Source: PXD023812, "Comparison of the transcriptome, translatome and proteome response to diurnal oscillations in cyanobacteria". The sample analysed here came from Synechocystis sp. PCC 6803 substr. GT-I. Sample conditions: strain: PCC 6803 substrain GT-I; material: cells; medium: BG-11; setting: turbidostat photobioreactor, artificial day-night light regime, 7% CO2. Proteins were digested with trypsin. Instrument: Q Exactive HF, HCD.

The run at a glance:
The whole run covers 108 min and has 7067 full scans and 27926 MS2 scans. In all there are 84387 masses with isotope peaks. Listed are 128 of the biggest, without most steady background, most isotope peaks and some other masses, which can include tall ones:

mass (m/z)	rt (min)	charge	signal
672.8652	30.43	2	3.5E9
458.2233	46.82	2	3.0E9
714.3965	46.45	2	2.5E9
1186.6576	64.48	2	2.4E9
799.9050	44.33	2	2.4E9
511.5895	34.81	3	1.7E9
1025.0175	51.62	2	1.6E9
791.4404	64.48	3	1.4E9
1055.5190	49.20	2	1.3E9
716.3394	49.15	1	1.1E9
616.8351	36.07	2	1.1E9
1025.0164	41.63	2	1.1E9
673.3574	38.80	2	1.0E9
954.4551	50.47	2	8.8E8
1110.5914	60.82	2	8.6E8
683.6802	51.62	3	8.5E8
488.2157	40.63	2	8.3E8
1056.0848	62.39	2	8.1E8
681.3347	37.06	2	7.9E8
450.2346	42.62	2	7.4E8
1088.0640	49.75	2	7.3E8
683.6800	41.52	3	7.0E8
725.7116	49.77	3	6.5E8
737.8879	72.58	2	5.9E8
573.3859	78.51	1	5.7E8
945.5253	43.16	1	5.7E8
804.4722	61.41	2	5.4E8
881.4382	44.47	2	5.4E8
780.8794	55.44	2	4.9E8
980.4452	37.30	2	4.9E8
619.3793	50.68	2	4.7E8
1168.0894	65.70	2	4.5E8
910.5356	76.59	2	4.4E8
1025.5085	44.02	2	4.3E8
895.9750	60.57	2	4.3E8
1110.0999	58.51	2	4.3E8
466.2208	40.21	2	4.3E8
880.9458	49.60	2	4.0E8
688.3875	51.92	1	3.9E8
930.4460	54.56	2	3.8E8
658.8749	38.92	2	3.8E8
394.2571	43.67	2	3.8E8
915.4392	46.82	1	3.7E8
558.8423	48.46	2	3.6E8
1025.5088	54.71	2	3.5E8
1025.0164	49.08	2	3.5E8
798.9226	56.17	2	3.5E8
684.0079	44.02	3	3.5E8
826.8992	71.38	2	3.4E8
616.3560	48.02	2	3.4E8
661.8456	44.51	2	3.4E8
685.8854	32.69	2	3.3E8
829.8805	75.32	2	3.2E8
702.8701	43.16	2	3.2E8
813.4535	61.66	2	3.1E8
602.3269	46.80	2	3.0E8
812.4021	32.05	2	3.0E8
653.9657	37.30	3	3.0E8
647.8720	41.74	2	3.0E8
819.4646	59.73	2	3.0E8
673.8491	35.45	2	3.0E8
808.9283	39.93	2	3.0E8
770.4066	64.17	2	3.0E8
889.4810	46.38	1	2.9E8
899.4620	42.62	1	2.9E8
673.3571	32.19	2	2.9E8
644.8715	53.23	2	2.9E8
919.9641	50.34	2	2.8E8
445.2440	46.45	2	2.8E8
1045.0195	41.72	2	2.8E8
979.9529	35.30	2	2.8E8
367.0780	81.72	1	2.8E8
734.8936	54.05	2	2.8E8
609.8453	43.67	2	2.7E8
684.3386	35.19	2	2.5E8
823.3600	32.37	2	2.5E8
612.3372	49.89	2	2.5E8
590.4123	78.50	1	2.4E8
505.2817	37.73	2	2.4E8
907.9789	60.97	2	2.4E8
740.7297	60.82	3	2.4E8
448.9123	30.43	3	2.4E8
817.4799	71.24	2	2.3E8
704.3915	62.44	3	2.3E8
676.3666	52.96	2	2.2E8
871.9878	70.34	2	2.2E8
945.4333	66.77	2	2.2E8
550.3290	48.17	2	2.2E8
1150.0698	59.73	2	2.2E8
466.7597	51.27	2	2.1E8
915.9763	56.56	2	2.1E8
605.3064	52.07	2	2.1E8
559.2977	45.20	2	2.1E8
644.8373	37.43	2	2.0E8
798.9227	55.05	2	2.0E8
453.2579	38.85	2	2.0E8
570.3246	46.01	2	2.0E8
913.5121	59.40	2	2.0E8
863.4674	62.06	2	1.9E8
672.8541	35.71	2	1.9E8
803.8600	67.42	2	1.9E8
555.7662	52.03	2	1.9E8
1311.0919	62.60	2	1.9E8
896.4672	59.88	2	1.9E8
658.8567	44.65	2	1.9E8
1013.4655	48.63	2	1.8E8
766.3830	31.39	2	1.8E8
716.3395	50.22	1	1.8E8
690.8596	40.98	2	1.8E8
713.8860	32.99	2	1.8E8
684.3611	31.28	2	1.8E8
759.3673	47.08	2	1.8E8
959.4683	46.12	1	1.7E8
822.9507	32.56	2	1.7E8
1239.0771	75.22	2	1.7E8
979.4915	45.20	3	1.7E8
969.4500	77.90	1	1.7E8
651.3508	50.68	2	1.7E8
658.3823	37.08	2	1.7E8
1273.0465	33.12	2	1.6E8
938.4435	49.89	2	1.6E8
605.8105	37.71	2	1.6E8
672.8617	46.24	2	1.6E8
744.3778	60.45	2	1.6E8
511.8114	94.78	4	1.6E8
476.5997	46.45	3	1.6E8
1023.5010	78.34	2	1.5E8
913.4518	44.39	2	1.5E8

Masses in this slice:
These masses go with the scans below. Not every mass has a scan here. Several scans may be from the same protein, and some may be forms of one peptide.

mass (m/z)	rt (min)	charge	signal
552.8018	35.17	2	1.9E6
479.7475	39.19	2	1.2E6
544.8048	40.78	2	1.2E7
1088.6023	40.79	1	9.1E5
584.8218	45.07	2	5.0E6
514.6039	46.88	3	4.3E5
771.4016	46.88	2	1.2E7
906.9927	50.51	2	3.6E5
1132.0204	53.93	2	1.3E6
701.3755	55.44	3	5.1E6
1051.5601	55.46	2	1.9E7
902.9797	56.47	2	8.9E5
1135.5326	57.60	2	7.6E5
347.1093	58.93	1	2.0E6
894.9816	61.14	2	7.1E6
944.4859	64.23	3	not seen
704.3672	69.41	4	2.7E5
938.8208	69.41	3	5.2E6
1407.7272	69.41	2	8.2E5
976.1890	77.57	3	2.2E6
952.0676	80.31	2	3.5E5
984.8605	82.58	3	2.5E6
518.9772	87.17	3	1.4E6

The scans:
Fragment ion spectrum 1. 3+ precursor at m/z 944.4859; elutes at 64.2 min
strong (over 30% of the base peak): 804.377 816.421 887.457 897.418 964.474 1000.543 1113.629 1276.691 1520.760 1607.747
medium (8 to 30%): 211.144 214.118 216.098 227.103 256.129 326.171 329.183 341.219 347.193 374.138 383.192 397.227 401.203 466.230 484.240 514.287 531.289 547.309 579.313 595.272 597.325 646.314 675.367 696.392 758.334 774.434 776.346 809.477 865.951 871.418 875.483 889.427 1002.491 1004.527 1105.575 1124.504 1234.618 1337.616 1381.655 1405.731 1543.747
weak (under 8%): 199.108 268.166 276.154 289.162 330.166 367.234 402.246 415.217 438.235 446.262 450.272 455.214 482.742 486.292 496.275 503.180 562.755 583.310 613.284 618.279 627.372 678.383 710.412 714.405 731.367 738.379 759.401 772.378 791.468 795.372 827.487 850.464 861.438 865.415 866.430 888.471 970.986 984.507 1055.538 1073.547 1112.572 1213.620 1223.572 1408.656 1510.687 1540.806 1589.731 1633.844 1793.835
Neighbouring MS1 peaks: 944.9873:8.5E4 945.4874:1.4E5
Peak assignments: 268.166 b3-H2O | 276.154 y2 | 329.183 y3-H2O | 330.166 y3-NH3 | 347.193 y3 | 374.138 internal PEM(+15.99) | 397.227 internal PIW | 401.203 internal ATEV | 415.217 b4 | 446.262 y4 | 486.292 a5 | 496.275 b5-H2O | 503.180 internal PEM(+15.99)E | 514.287 b5 | 547.309 y5 | 627.372 b6 | 675.367 y6 | 696.392 b7-H2O | 714.405 b7 | 772.378 y14-CH4SO^2 | 774.434 y7 | 795.372 y14-H2O^2 | 804.377 y14^2 | 809.477 b8-H2O | 827.487 b8 | 865.415 y15-CH4SO^2 | 875.483 y8 | 897.418 y15^2 | 1002.491 y17^2 | 1004.527 y9 | 1105.575 y10 | 1234.618 y11 | 1381.655 y12 | 1510.687 y13 | 1543.747 y14-CH4SO | 1589.731 y14-H2O | 1607.747 y14 | 1793.835 y15
Sequence: LATEVLSLPIWPEM(+15.99)ETETVQTVAEK selected as M+1, 0.99

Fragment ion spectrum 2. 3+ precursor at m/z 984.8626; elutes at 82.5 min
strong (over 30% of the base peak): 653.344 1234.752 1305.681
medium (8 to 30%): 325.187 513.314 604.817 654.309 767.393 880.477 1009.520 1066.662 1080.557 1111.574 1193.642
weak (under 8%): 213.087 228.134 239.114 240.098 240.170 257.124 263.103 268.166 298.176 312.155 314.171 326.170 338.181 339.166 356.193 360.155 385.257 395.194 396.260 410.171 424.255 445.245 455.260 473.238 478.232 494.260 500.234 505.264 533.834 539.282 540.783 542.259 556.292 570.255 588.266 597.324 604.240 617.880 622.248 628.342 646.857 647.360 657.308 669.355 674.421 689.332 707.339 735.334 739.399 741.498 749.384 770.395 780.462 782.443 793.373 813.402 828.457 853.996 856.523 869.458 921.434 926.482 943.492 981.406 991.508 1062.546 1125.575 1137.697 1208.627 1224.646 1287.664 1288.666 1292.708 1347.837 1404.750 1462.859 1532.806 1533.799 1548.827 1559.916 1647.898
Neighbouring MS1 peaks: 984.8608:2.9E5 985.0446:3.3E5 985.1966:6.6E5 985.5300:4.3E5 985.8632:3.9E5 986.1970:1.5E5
Peak assignments: 228.134 internal VQ | 240.170 a3 | 257.124 internal QQ | 268.166 b3 | 314.171 internal LEA | 325.187 b4 | 356.193 internal VQQ | 385.257 y3 | 396.260 a5 | 424.255 b5 | 455.260 internal VQQV | 478.232 internal PPPAD | 513.314 y4 | 539.282 b6 | 556.292 y10^2 | 604.817 y11^2 | 628.342 y5 | 653.344 y12^2 | 654.309 b7 | 739.399 a8 | 749.384 b8-H2O | 767.393 b8 | 828.457 y7 | 880.477 b9 | 943.492 y8 | 991.508 b10-H2O | 1009.520 b10 | 1062.546 b11-H2O | 1080.557 b11 | 1111.574 y10 | 1193.642 b12 | 1208.627 y11 | 1287.664 y12-H2O | 1288.666 y12-H2O iso1 | 1292.708 b13 | 1305.681 y12 | 1404.750 y13 | 1532.806 y14 | 1533.799 y14 iso1 | 1548.827 b15 | 1647.898 b16
Sequence: (+26.02)-AGIGVDDILEAIVQQVPPPADTVDQPLR, 0.85

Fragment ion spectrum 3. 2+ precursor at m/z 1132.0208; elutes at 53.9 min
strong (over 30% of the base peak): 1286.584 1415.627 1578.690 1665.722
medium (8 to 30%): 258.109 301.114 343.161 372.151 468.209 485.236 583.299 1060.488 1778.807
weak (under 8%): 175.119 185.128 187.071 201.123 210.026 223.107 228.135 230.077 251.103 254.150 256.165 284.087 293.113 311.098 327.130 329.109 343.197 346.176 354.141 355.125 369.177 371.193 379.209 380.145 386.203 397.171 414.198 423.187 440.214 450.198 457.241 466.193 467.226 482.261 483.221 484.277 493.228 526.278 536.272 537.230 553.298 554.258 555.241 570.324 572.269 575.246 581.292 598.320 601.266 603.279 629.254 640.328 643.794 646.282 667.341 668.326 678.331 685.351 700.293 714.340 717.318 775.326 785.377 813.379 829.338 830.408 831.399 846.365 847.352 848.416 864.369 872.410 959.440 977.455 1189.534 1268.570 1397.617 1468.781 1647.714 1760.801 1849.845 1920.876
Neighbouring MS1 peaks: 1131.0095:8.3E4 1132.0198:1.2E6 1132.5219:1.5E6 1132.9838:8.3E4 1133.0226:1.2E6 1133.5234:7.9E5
Peak assignments: 175.119 y1 | 185.128 internal AL | 187.071 internal DA | 201.123 internal LS | 223.107 internal SY-CO | 228.135 b2 | 230.077 internal ND | 251.103 internal SY | 256.165 internal AAL | 258.109 internal DAA | 293.113 internal YE | 301.114 internal NDA | 343.161 b3 | 343.197 internal AALS | 371.193 internal DAAL | 372.151 internal NDAA | 379.209 y3 | 380.145 internal SYE | 386.203 a4 | 397.171 b4-NH3 | 414.198 b4 | 457.241 a5 | 467.226 b5-H2O | 468.209 b5-NH3 | 485.236 b5 | 493.228 internal LSYE | 526.278 y4 | 570.324 a6 | 581.292 b6-NH3 | 583.299 y5 | 598.320 b6 | 643.794 y12^2 | 667.341 b7-H2O | 668.326 b7-NH3 | 685.351 b7 | 714.340 y6 | 785.377 y7 | 830.408 b8-H2O | 848.416 b8 | 872.410 y8 | 959.440 y9 | 977.455 b9 | 1060.488 y10 | 1189.534 y11 | 1268.570 y12-H2O | 1286.584 y12 | 1397.617 y13-H2O | 1415.627 y13 | 1578.690 y14 | 1647.714 y15-H2O | 1665.722 y15 | 1760.801 y16-H2O | 1778.807 y16 | 1849.845 y17 | 1920.876 y18
Sequence: LNDAALSYEPETSSAMGFGFR, 0.98

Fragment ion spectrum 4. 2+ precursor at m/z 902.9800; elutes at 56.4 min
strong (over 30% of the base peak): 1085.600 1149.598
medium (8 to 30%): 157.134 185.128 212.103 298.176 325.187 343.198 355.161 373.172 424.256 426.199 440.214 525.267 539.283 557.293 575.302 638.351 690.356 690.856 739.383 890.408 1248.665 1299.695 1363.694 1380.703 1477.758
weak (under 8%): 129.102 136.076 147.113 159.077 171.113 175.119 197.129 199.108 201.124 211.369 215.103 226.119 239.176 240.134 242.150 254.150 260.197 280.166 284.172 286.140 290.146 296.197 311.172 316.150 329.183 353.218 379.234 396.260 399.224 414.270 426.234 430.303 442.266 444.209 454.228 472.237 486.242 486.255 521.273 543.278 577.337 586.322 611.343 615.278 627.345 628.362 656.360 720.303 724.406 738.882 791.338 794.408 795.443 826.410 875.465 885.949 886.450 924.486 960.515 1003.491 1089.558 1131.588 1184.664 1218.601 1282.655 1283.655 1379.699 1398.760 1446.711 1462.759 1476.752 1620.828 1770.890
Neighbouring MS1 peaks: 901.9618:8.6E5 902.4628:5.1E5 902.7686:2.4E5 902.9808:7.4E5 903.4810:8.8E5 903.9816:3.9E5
Peak assignments: 129.102 y1-H2O | 147.113 y1 | 157.134 a2 | 185.128 b2 | 242.150 b3 | 260.197 y2 | 316.150 internal TVD | 325.187 b4-H2O | 343.198 b4 | 355.161 internal PQE | 373.172 internal GTVD | 414.270 a5 | 424.256 b5-H2O | 426.199 internal PQEA | 430.303 y4 | 440.214 internal DVPQ | 442.266 b5 | 454.228 y8-NH3^2 | 539.283 b6-H2O | 557.293 b6 | 575.302 y10^2 | 577.337 y5 | 628.362 a7 | 638.351 b7-H2O | 656.360 b7 | 720.303 internal PQEAFM(+15.99) | 724.406 y6 | 795.443 y7 | 924.486 y8 | 1085.600 y10-CH4SO | 1131.588 y10-H2O | 1149.598 y10 | 1184.664 y11-CH4SO | 1248.665 y11 | 1299.695 y12-CH4SO | 1363.694 y12 | 1398.760 y13-CH4SO | 1462.759 y13 | 1620.828 y15
Sequence: AIGTVDVPQEAFM(+15.99)AVLK, 0.99

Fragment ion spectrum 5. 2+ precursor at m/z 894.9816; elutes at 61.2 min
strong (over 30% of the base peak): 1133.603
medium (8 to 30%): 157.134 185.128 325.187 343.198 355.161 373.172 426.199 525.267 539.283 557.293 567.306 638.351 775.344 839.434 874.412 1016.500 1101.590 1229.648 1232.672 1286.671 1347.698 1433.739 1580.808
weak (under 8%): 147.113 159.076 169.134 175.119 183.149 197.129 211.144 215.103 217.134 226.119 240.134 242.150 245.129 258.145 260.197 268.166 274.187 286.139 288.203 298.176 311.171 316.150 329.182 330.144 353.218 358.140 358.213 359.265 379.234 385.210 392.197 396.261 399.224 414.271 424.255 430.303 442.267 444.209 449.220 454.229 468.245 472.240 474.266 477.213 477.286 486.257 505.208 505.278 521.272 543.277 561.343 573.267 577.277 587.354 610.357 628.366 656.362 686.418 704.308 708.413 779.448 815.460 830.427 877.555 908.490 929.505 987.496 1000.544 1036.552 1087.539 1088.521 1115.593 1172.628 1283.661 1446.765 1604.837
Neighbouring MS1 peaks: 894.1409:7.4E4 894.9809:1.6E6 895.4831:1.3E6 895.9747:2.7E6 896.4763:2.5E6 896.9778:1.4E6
Against scan 4, this peptide measures about 16.00 Da lighter. Shared peaks include scan 4's b3, b4, b5, b6, b7, y1, y2 and y4. Shifted by that mass: that scan's y5 to 561.343, y6 to 708.413, y7 to 779.448, y8 to 908.490, y10 to 1133.603.
Peak assignments: 147.113 y1 | 157.134 a2 | 159.076 internal GT | 169.134 internal VP-CO | 185.128 b2 | 197.129 internal VP | 215.103 internal VD | 226.119 internal PQ | 240.134 internal GTV-H2O | 242.150 b3 | 258.145 internal GTV | 260.197 y2 | 316.150 internal TVD | 325.187 b4-H2O | 343.198 b4 | 355.161 internal PQE | 359.265 y3 | 373.172 internal GTVD | 414.271 a5 | 424.255 b5-H2O | 426.199 internal PQEA | 430.303 y4 | 442.267 b5 | 449.220 internal FMAV | 454.229 internal VPQE | 539.283 b6-H2O | 557.293 b6 | 561.343 y5 | 567.306 y10^2 | 573.267 internal PQEAF | 628.366 a7 | 638.351 b7-H2O | 656.362 b7 | 704.308 internal PQEAFM | 708.413 y6 | 779.448 y7 | 908.490 y8 | 1036.552 y9 | 1115.593 y10-H2O | 1133.603 y10 | 1232.672 y11 | 1347.698 y12 | 1446.765 y13 | 1604.837 y15
Sequence: AIGTVDVPQEAFMAVLK, 0.99
Looks chimeric with: LPFFGGATANEVLAEVR, charge 2, m/z 895.97; its peaks: 175.119 y1 | 211.144 b2 | 274.187 y2 | 358.213 b3 | 474.266 y4 | 505.278 b4 | 587.354 y5 | 686.418 y6 | 815.460 y7 | 929.505 y8 | 1000.544 y9 | 1101.590 y10 | 1172.628 y11 | 1229.648 y12 | 1286.671 y13 | 1433.739 y14 | 1580.808 y15

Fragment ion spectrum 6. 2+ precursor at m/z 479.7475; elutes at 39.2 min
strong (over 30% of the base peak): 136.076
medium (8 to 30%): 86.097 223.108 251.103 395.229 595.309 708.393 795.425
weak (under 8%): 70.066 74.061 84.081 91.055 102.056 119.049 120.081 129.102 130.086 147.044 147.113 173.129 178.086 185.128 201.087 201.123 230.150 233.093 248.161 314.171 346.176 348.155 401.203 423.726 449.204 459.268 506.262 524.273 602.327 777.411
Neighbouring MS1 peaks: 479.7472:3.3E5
Peak assignments: 74.061 imm(T) | 84.081 imm(K-NH3) | 86.097 imm(L/I) | 102.056 imm(E) | 120.081 imm(F) | 129.102 y1-H2O | 130.086 y1-NH3 | 136.076 imm(Y) | 147.113 y1 | 173.129 internal SL-CO | 185.128 internal LA | 201.087 internal AE | 201.123 internal SL | 223.108 a2 | 230.150 y2-H2O | 233.093 b2-H2O | 248.161 y2 | 251.103 b2 | 314.171 internal LAE | 346.176 b3-H2O | 348.155 internal AEF | 395.229 y3 | 401.203 internal SLAE | 449.204 internal AEFT | 506.262 y4-H2O | 524.273 y4 | 595.309 y5 | 708.393 y6 | 777.411 y7-H2O | 795.425 y7
Sequence: YSLAEFTK, 0.99

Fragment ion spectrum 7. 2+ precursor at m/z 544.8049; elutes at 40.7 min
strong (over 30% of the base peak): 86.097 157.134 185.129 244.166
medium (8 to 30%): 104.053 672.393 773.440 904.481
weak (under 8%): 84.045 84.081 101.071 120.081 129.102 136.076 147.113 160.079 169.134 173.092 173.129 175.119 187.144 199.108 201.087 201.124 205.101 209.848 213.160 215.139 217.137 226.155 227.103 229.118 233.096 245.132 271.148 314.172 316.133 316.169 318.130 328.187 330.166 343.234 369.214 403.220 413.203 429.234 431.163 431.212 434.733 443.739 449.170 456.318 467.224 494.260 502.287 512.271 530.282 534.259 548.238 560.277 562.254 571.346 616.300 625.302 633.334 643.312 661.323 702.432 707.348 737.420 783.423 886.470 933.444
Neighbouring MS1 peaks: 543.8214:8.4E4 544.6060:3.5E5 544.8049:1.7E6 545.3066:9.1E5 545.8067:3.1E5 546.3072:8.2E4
Peak assignments: 84.081 imm(K-NH3) | 86.097 imm(L/I) | 104.053 imm(M) | 129.102 y1-H2O | 147.113 y1 | 157.134 a2 | 185.129 b2 | 201.124 internal DL-CO | 205.101 internal MT-CO | 213.160 internal LV | 217.137 internal IM-CO | 226.155 y2-H2O | 229.118 internal DL | 233.096 internal MT | 244.166 y2 | 245.132 internal IM | 316.169 b3 | 318.130 internal TTD | 328.187 y6-NH3^2 | 330.166 internal TDL | 343.234 y3 | 429.234 internal TDLV | 431.212 internal TTDL | 443.739 y8-H2O^2 | 449.170 internal MTTD | 456.318 y4 | 571.346 y5 | 672.393 y6 | 773.440 y7 | 886.470 y8-H2O | 904.481 y8
Sequence: AIMTTDLVPK, 0.99

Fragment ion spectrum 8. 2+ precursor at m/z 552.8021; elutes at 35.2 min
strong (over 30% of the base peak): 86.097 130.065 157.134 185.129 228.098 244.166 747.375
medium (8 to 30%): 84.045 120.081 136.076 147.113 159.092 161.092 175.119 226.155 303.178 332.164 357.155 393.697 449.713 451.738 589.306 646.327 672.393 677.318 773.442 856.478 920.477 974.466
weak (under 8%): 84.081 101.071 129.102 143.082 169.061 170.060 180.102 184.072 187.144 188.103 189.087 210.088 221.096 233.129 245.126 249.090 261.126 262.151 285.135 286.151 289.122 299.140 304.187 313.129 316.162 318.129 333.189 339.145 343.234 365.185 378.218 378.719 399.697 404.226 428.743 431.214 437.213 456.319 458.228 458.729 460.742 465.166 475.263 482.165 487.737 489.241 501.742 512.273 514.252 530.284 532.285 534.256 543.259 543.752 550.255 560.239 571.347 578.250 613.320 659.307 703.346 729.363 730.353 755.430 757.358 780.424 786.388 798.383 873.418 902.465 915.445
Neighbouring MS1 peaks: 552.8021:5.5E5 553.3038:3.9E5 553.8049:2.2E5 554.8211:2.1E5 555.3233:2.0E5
Against scan 7, the neutral mass is about 15.99 Da heavier. The peaks in common include that scan's b2, y1, y2, y3, y4, y5, y6 and y7. Moved by the same mass: scan 7's b3 to 332.164, y8 to 920.477.
Peak assignments: 84.081 imm(K-NH3) | 86.097 imm(L/I) | 129.102 y1-H2O | 147.113 y1 | 157.134 a2 | 185.129 b2 | 226.155 y2-H2O | 244.166 y2 | 318.129 internal TTD | 332.164 b3 | 343.234 y3 | 378.218 y7-H2O^2 | 428.743 y8-CH4SO^2 | 431.214 internal TTDL | 451.738 y8-H2O^2 | 456.319 y4 | 460.742 y8^2 | 465.166 internal M(+15.99)TTD | 534.256 b5 | 571.347 y5 | 672.393 y6 | 755.430 y7-H2O | 773.442 y7 | 856.478 y8-CH4SO | 902.465 y8-H2O | 920.477 y8
Sequence: AIM(+15.99)TTDLVPK, 0.99

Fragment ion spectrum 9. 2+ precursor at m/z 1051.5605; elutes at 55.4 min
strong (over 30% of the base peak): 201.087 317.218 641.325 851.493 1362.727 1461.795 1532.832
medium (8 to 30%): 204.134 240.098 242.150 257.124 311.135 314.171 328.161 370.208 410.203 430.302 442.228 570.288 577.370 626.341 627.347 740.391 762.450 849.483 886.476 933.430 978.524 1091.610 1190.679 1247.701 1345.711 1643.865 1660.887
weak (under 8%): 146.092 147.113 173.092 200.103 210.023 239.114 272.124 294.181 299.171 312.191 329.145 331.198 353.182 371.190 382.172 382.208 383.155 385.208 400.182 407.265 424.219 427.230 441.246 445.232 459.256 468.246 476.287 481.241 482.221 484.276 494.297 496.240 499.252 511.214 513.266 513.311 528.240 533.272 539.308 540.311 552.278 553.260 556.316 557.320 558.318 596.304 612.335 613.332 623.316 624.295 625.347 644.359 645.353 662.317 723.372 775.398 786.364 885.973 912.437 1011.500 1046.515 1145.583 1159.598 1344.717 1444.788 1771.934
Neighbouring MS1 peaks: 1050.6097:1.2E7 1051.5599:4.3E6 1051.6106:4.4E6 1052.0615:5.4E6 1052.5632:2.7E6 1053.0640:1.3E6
Peak assignments: 147.113 y1 | 173.092 a2 | 200.103 internal QA | 201.087 b2 | 204.134 y2 | 242.150 internal IQ | 257.124 internal QQ | 272.124 internal VN(+0.98)G | 299.171 internal QAV | 314.171 b3 | 317.218 y3 | 328.161 internal QQA | 353.182 internal EIQ-H2O | 370.208 internal IQQ | 371.190 internal EIQ | 385.208 internal N(+0.98)GVL | 424.219 b4-H2O | 427.230 internal QQAV | 430.302 y4 | 441.246 internal IQQA | 442.228 b4 | 499.252 internal EIQQ | 552.278 b5-H2O | 553.260 b5-NH3 | 570.288 b5 | 577.370 y5 | 613.332 a6 | 623.316 b6-H2O | 624.295 b6-NH3 | 641.325 b6 | 723.372 b7-NH3 | 740.391 b7 | 762.450 y7 | 849.483 y8 | 885.973 y17-H2O^2 | 886.476 y17-H2O^2 iso1 | 912.437 b9 | 978.524 y9 | 1091.610 y10 | 1190.679 y11 | 1247.701 y12 | 1344.717 y13-H2O | 1345.711 y13-NH3 | 1362.727 y13 | 1461.795 y14 | 1532.832 y15 | 1643.865 y16-NH3 | 1660.887 y16 | 1771.934 y17-NH3
Sequence: AEIQQAVN(+0.98)GVLESGQFILGK, 0.99

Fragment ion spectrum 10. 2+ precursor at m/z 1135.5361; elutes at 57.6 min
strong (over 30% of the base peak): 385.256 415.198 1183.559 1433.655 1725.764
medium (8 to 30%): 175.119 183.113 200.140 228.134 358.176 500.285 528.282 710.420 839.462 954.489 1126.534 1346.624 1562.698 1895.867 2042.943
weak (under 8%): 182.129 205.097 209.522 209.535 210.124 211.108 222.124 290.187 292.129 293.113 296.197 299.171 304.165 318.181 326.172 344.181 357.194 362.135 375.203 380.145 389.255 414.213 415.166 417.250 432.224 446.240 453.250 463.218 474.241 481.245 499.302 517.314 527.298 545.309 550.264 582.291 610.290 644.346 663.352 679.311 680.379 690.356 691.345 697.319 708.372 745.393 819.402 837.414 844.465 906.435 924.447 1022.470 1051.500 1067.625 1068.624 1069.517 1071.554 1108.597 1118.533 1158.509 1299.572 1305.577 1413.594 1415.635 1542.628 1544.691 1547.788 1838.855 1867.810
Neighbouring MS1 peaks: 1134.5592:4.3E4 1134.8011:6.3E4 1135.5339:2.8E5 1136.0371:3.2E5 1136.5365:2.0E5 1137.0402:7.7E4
Peak assignments: 175.119 y1 | 200.140 a2 | 205.097 internal FG | 210.124 b2-H2O | 211.108 b2-NH3 | 228.134 b2 | 293.113 internal YE | 304.165 internal VFG | 318.181 internal FGL | 326.172 internal PID | 357.194 b3-H2O | 358.176 b3-NH3 | 362.135 internal YES-H2O | 375.203 b3 | 380.145 internal YES | 385.256 y3 | 414.213 b4-H2O | 415.198 b4-NH3 | 417.250 internal VFGL | 432.224 b4 | 463.218 internal GLYE | 481.245 internal FGLY | 500.285 y4 | 517.314 a5 | 527.298 b5-H2O | 528.282 b5-NH3 | 545.309 b5 | 680.379 a6 | 690.356 b6-H2O | 691.345 b6-NH3 | 708.372 b6 | 710.420 y6 | 819.402 b7-H2O | 837.414 b7 | 839.462 y7 | 906.435 b8-H2O | 924.447 b8 | 954.489 y8 | 1051.500 y9-H2O | 1069.517 y9 | 1126.534 y10 | 1183.559 y11 | 1346.624 y12 | 1413.594 b13-H2O | 1415.635 y13-H2O | 1433.655 y13 | 1542.628 b14-H2O | 1544.691 y14-H2O | 1562.698 y14 | 1725.764 y15 | 1838.855 y16 | 1867.810 b17-H2O | 1895.867 y17 | 2042.943 y18
Sequence: QVFGLYESYGGDDEPIDPLR, 0.99

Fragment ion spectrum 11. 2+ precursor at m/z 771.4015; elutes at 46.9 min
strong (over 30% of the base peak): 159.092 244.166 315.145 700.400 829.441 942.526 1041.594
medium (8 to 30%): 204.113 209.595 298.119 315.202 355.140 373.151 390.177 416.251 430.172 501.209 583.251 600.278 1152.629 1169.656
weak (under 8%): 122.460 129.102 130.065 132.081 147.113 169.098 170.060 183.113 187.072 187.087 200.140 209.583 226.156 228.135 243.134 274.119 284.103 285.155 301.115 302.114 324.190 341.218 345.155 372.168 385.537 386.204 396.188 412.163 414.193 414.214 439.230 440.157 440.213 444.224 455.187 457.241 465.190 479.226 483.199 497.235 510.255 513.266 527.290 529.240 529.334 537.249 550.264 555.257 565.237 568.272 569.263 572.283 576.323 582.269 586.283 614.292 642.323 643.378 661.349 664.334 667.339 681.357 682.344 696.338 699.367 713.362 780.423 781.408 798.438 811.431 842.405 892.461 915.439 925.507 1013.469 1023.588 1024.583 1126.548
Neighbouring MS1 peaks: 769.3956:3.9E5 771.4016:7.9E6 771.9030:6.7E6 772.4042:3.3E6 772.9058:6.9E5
Peak assignments: 129.102 y1-H2O | 147.113 y1 | 159.092 imm(W) | 169.098 internal AP | 187.072 b2 | 200.140 internal QV-CO | 226.156 y2-H2O | 228.135 internal QV | 243.134 internal IE | 244.166 y2 | 274.119 internal DW-CO | 285.155 internal GNI | 301.115 internal EGN | 302.114 internal DW | 315.145 internal WQ | 315.202 y3 | 341.218 internal QVI | 345.155 a3 | 355.140 b3-H2O | 373.151 b3 | 386.204 internal GNIT | 414.214 internal WQV | 416.251 y4 | 430.172 internal DWQ | 483.199 b4-H2O | 501.209 b4 | 529.240 internal DWQV | 529.334 y5 | 572.283 a5 | 576.323 y11-H2O^2 | 582.269 b5-H2O | 583.251 b5-NH3 | 600.278 b5 | 643.378 y6 | 696.338 b6-NH3 | 700.400 y7 | 713.362 b6 | 811.431 y8-H2O | 829.441 y8 | 842.405 b7 | 925.507 y9-NH3 | 942.526 y9 | 1013.469 b9 | 1023.588 y10-H2O | 1024.583 y10-H2O iso1 | 1041.594 y10 | 1126.548 b10 | 1152.629 y11-NH3 | 1169.656 y11
Sequence: ADWQVIEGNITAPK, 0.99

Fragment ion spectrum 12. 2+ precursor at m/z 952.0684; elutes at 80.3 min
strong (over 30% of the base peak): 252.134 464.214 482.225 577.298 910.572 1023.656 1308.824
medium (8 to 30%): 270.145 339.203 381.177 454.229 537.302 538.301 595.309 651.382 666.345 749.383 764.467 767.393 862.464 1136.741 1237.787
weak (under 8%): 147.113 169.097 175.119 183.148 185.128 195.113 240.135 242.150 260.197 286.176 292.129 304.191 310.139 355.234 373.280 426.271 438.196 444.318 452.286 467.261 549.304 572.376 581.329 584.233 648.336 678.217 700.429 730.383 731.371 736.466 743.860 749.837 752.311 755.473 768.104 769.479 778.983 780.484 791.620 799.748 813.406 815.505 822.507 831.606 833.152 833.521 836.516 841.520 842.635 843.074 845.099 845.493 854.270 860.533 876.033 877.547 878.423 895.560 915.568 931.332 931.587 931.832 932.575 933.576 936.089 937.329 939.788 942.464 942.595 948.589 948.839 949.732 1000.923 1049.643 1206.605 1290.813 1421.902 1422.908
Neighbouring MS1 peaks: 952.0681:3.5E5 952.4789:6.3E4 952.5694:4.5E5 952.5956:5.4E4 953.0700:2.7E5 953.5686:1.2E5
Peak assignments: 147.113 y1 | 169.097 internal PA | 185.128 internal IA | 242.150 internal LQ | 252.134 internal TPA-H2O | 260.197 y2 | 270.145 internal TPA | 286.176 internal ATI | 292.129 b3-H2O | 310.139 b3 | 339.203 internal PLQ | 373.280 y3 | 381.177 b4 | 426.271 internal QALL | 444.318 y4 | 452.286 internal LPLQ | 454.229 a5 | 464.214 b5-H2O | 467.261 internal PLQQ | 482.225 b5 | 538.301 internal PLQQA | 572.376 y5 | 577.298 b6-H2O | 595.309 b6 | 648.336 b7-H2O | 651.382 internal PLQQAL | 666.345 b7 | 700.429 y6 | 749.383 b8-H2O | 767.393 b8 | 862.464 b9-H2O | 910.572 y8 | 1023.656 y9 | 1136.741 y10 | 1237.787 y11 | 1290.813 y12-H2O | 1308.824 y12 | 1421.902 y13 | 1422.908 y13 iso1
Sequence: (-17.03)-QTPATIATLLPLQQALLK, 0.99

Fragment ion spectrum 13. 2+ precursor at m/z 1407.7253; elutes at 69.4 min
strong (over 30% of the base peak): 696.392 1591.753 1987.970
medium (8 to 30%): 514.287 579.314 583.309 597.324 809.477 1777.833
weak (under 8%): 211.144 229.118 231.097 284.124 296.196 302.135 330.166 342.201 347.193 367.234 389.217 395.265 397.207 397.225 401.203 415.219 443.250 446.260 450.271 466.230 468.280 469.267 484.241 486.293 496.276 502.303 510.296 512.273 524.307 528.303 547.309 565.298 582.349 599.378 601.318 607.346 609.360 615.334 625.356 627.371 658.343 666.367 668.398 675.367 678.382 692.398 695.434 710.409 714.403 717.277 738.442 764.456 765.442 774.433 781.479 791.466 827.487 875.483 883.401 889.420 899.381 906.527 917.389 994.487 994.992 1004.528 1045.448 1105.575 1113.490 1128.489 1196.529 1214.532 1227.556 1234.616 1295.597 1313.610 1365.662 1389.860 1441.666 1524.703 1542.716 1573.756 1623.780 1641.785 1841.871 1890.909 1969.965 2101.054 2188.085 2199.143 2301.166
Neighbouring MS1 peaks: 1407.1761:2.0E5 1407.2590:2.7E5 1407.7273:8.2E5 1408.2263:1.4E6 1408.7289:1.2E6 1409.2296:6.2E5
Peak assignments: 211.144 internal LP | 229.118 internal EV | 231.097 internal TE | 284.124 internal ATE-H2O | 302.135 internal ATE | 330.166 y3-NH3 | 342.201 internal EVL | 347.193 y3 | 397.207 b4-H2O | 397.225 internal PIW | 401.203 internal ATEV | 415.219 b4 | 443.250 internal TEVL | 446.260 y4 | 486.293 a5 | 496.276 b5-H2O | 514.287 b5 | 547.309 y5 | 599.378 a6 | 609.360 b6-H2O | 627.371 b6 | 658.343 y6-NH3 | 675.367 y6 | 696.392 b7-H2O | 714.403 b7 | 717.277 internal PEMETE | 774.433 y7 | 809.477 b8-H2O | 827.487 b8 | 875.483 y8 | 889.420 y15^2 | 906.527 b9-H2O | 994.487 y17^2 | 994.992 y17^2 iso1 | 1004.528 y9 | 1105.575 y10 | 1234.616 y11 | 1365.662 y12 | 1591.753 y14 | 1777.833 y15 | 1890.909 y16 | 1969.965 y17-H2O | 1987.970 y17 | 2101.054 y18 | 2188.085 y19 | 2301.166 y20
Sequence: LATEVLSLPIWPEMETETVQTVAEK, 0.99

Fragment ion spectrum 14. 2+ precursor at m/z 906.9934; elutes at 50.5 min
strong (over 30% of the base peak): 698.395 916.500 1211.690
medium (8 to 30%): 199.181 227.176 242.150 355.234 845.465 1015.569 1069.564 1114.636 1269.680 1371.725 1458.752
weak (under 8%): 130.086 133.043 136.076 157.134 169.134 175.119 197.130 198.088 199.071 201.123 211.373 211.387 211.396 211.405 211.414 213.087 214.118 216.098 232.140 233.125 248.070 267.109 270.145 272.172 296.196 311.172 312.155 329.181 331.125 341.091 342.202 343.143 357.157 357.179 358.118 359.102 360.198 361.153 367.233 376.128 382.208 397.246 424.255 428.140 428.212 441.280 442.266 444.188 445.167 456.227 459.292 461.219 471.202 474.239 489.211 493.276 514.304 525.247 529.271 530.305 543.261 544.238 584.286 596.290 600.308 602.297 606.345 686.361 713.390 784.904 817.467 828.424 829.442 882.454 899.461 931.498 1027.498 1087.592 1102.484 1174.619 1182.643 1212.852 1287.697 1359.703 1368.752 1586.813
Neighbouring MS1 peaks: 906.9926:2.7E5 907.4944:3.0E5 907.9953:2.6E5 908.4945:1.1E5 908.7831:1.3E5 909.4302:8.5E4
Peak assignments: 133.043 imm(C(cam)) | 169.134 internal PV-CO | 175.119 y1 | 197.130 internal PV | 198.088 internal QS-H2O | 199.181 a2 | 216.098 internal QS | 227.176 b2 | 232.140 y2 | 248.070 internal SC(+57.02) | 296.196 internal PVV | 311.172 internal LQS-H2O | 329.181 internal LQS | 355.234 b3 | 357.157 internal C(+57.02)PV | 358.118 internal QSC(+57.02)-H2O | 360.198 y3 | 367.233 internal PVVA | 376.128 internal QSC(+57.02) | 424.255 b4-H2O | 442.266 b4 | 444.188 internal SC(+57.02)PV | 456.227 internal C(+57.02)PVV | 489.211 internal LQSC(+57.02) | 514.304 internal PVVAF | 530.305 y5 | 584.286 b5-H2O | 602.297 b5 | 606.345 y12^2 | 686.361 y13^2 | 698.395 y7 | 784.904 y15-H2O^2 | 845.465 y8 | 916.500 y9 | 1015.569 y10 | 1114.636 y11 | 1211.690 y12 | 1371.725 y13 | 1458.752 y14 | 1586.813 y15
Sequence: ILQSC(+57.02)PVVAFPAGLQGR, 0.99
Looks chimeric with: ALGADVISGVNPGQQFIK, charge 2, m/z 907.49; its peaks: 242.150 b3 | 428.212 b5 | 931.498 y8 | 1087.592 y10 | 1174.619 y11

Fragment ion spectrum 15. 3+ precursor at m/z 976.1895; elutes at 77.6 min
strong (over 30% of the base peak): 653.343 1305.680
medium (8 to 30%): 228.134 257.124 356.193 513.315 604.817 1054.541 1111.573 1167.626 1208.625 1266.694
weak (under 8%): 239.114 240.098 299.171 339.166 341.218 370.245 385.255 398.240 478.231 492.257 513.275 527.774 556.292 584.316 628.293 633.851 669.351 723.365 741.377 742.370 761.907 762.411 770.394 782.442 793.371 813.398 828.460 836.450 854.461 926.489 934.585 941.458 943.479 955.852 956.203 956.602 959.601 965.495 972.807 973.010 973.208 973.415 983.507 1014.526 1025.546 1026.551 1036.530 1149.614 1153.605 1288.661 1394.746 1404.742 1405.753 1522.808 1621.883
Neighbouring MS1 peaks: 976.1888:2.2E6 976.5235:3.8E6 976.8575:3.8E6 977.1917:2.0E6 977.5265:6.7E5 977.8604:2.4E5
Against scan 2, the neutral mass is about 26.02 Da lighter. The peaks in common include scan 2's y8, y10, y10^2, y11, y11^2, y12, y12^2 and y13. Shifted by that mass: scan 2's b4 to 299.171, b5 to 398.240, b7 to 628.293, b8 to 741.377, b9 to 854.461.
Peak assignments: 228.134 internal VQ | 257.124 internal QQ | 299.171 b4 | 341.218 internal IVQ | 356.193 internal VQQ | 370.245 a5 | 385.255 y3 | 398.240 b5 | 478.231 internal PPPAD | 513.315 y4 | 556.292 y10^2 | 604.817 y11^2 | 628.293 b7 | 653.343 y12^2 | 723.365 b8-H2O | 741.377 b8 | 828.460 y7 | 836.450 b9-H2O | 854.461 b9 | 943.479 y8 | 965.495 b10-H2O | 983.507 b10 | 1014.526 y9 | 1026.551 a11 | 1036.530 b11-H2O | 1054.541 b11 | 1111.573 y10 | 1149.614 b12-H2O | 1167.626 b12 | 1208.625 y11 | 1266.694 b13 | 1288.661 y12-NH3 | 1305.680 y12 | 1394.746 b14 | 1404.742 y13 | 1405.753 y13 iso1 | 1522.808 b15 | 1621.883 b16
Sequence: AGIGVDDILEAIVQQVPPPADTVDQPLR, 0.99

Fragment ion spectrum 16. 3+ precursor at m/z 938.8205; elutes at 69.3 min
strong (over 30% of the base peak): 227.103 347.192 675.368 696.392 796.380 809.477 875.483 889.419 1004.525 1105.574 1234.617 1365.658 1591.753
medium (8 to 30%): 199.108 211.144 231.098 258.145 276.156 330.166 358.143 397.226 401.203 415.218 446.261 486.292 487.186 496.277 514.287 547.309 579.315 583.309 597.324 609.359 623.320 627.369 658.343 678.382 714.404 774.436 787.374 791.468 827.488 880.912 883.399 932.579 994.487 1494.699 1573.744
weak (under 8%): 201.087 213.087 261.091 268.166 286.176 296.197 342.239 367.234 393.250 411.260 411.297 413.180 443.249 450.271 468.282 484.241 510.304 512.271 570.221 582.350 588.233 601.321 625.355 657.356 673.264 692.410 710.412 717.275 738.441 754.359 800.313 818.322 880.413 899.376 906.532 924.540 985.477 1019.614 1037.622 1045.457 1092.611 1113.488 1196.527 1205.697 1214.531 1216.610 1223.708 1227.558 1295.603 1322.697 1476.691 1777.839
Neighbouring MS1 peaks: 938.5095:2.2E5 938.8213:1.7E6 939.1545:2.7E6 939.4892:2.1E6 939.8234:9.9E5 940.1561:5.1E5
The same neutral mass as scan 13, in a different charge state and at about the same time. Shared peaks include that scan's y9, y10, y11, y12, y14, y15, y15^2 and y17^2.
Peak assignments: 199.108 internal PE-CO | 201.087 internal AE | 211.144 internal LP | 213.087 internal TE-H2O | 227.103 internal PE | 231.098 internal TE | 258.145 y2-H2O | 261.091 internal EM | 268.166 b3-H2O | 276.156 y2 | 286.176 b3 | 330.166 y3-NH3 | 347.192 y3 | 358.143 internal PEM | 397.226 internal PIW | 401.203 internal ATEV | 411.260 internal LSLP | 413.180 internal WPE | 415.218 b4 | 443.249 internal TEVL | 446.261 y4 | 486.292 a5 | 487.186 internal PEME | 496.277 b5-H2O | 510.304 internal LPIW | 514.287 b5 | 547.309 y5 | 588.233 internal PEMET | 609.359 b6-H2O | 623.320 internal PIWPE | 627.369 b6 | 657.356 y6-H2O | 658.343 y6-NH3 | 675.368 y6 | 696.392 b7-H2O | 714.404 b7 | 717.275 internal PEMETE | 754.359 internal PIWPEM | 774.436 y7 | 787.374 y14-H2O^2 | 796.380 y14^2 | 809.477 b8-H2O | 827.488 b8 | 875.483 y8 | 880.413 y15-H2O^2 | 880.912 y15-NH3^2 | 889.419 y15^2 | 906.532 b9-H2O | 924.540 b9 | 985.477 y17-H2O^2 | 994.487 y17^2 | 1004.525 y9 | 1019.614 b10-H2O | 1037.622 b10 | 1105.574 y10 | 1205.697 b11-H2O | 1216.610 y11-H2O | 1223.708 b11 | 1234.617 y11 | 1365.658 y12 | 1476.691 y13-H2O | 1494.699 y13 | 1573.744 y14-H2O | 1591.753 y14 | 1777.839 y15
Sequence: LATEVLSLPIWPEMETETVQTVAEK, 0.99

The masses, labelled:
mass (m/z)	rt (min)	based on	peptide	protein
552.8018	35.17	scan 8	AIM(+15.99)TTDLVPK	argJ
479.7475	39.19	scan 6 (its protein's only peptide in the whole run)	YSLAEFTK	Slr2071 protein (P73371) (rests on one peptide)
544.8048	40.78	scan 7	AIMTTDLVPK	argJ
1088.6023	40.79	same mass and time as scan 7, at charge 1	AIMTTDLVPK	argJ
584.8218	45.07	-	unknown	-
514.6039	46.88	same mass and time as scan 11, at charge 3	ADWQVIEGNITAPK	argJ
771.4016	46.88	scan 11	ADWQVIEGNITAPK	argJ
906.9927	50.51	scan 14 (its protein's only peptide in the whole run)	ILQSC(+57.02)PVVAFPAGLQGR	cbiL (rests on one peptide)
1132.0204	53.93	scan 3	LNDAALSYEPETSSAMGFGFR	lepA
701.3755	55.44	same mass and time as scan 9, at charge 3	AEIQQAVN(+0.98)GVLESGQFILGK	degT
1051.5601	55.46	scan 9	AEIQQAVN(+0.98)GVLESGQFILGK	degT
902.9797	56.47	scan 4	AIGTVDVPQEAFM(+15.99)AVLK	lepA
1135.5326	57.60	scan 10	QVFGLYESYGGDDEPIDPLR	dfa1
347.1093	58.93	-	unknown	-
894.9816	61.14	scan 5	AIGTVDVPQEAFMAVLK	lepA
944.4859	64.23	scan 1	LATEVLSLPIWPEM(+15.99)ETETVQTVAEK selected as M+1	degT
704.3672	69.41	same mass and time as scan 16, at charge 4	LATEVLSLPIWPEMETETVQTVAEK	degT
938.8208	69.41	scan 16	LATEVLSLPIWPEMETETVQTVAEK	degT
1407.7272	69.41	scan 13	LATEVLSLPIWPEMETETVQTVAEK	degT
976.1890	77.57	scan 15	AGIGVDDILEAIVQQVPPPADTVDQPLR	lepA
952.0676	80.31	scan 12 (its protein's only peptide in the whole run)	(-17.03)-QTPATIATLLPLQQALLK	rsmB (rests on one peptide)
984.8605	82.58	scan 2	(+26.02)-AGIGVDDILEAIVQQVPPPADTVDQPLR	lepA
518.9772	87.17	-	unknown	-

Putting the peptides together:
- Scans 1, 9, 13 and 16: 2 peptides of Pleiotropic regulatory protein (degT, P74668). These scans cover residues 17-36 and 353-377 of its 385 residues.
- Scans 2, 3, 4, 5 and 15: 3 peptides of Elongation factor 4 (lepA, P74751). These scans cover residues 170-197, 324-344 and 583-599 of its 603 residues.
- Scans 7, 8 and 11: 2 peptides of Arginine biosynthesis bifunctional protein ArgJ (argJ, P74122). These scans cover residues 2-15 and 151-160 of its 413 residues.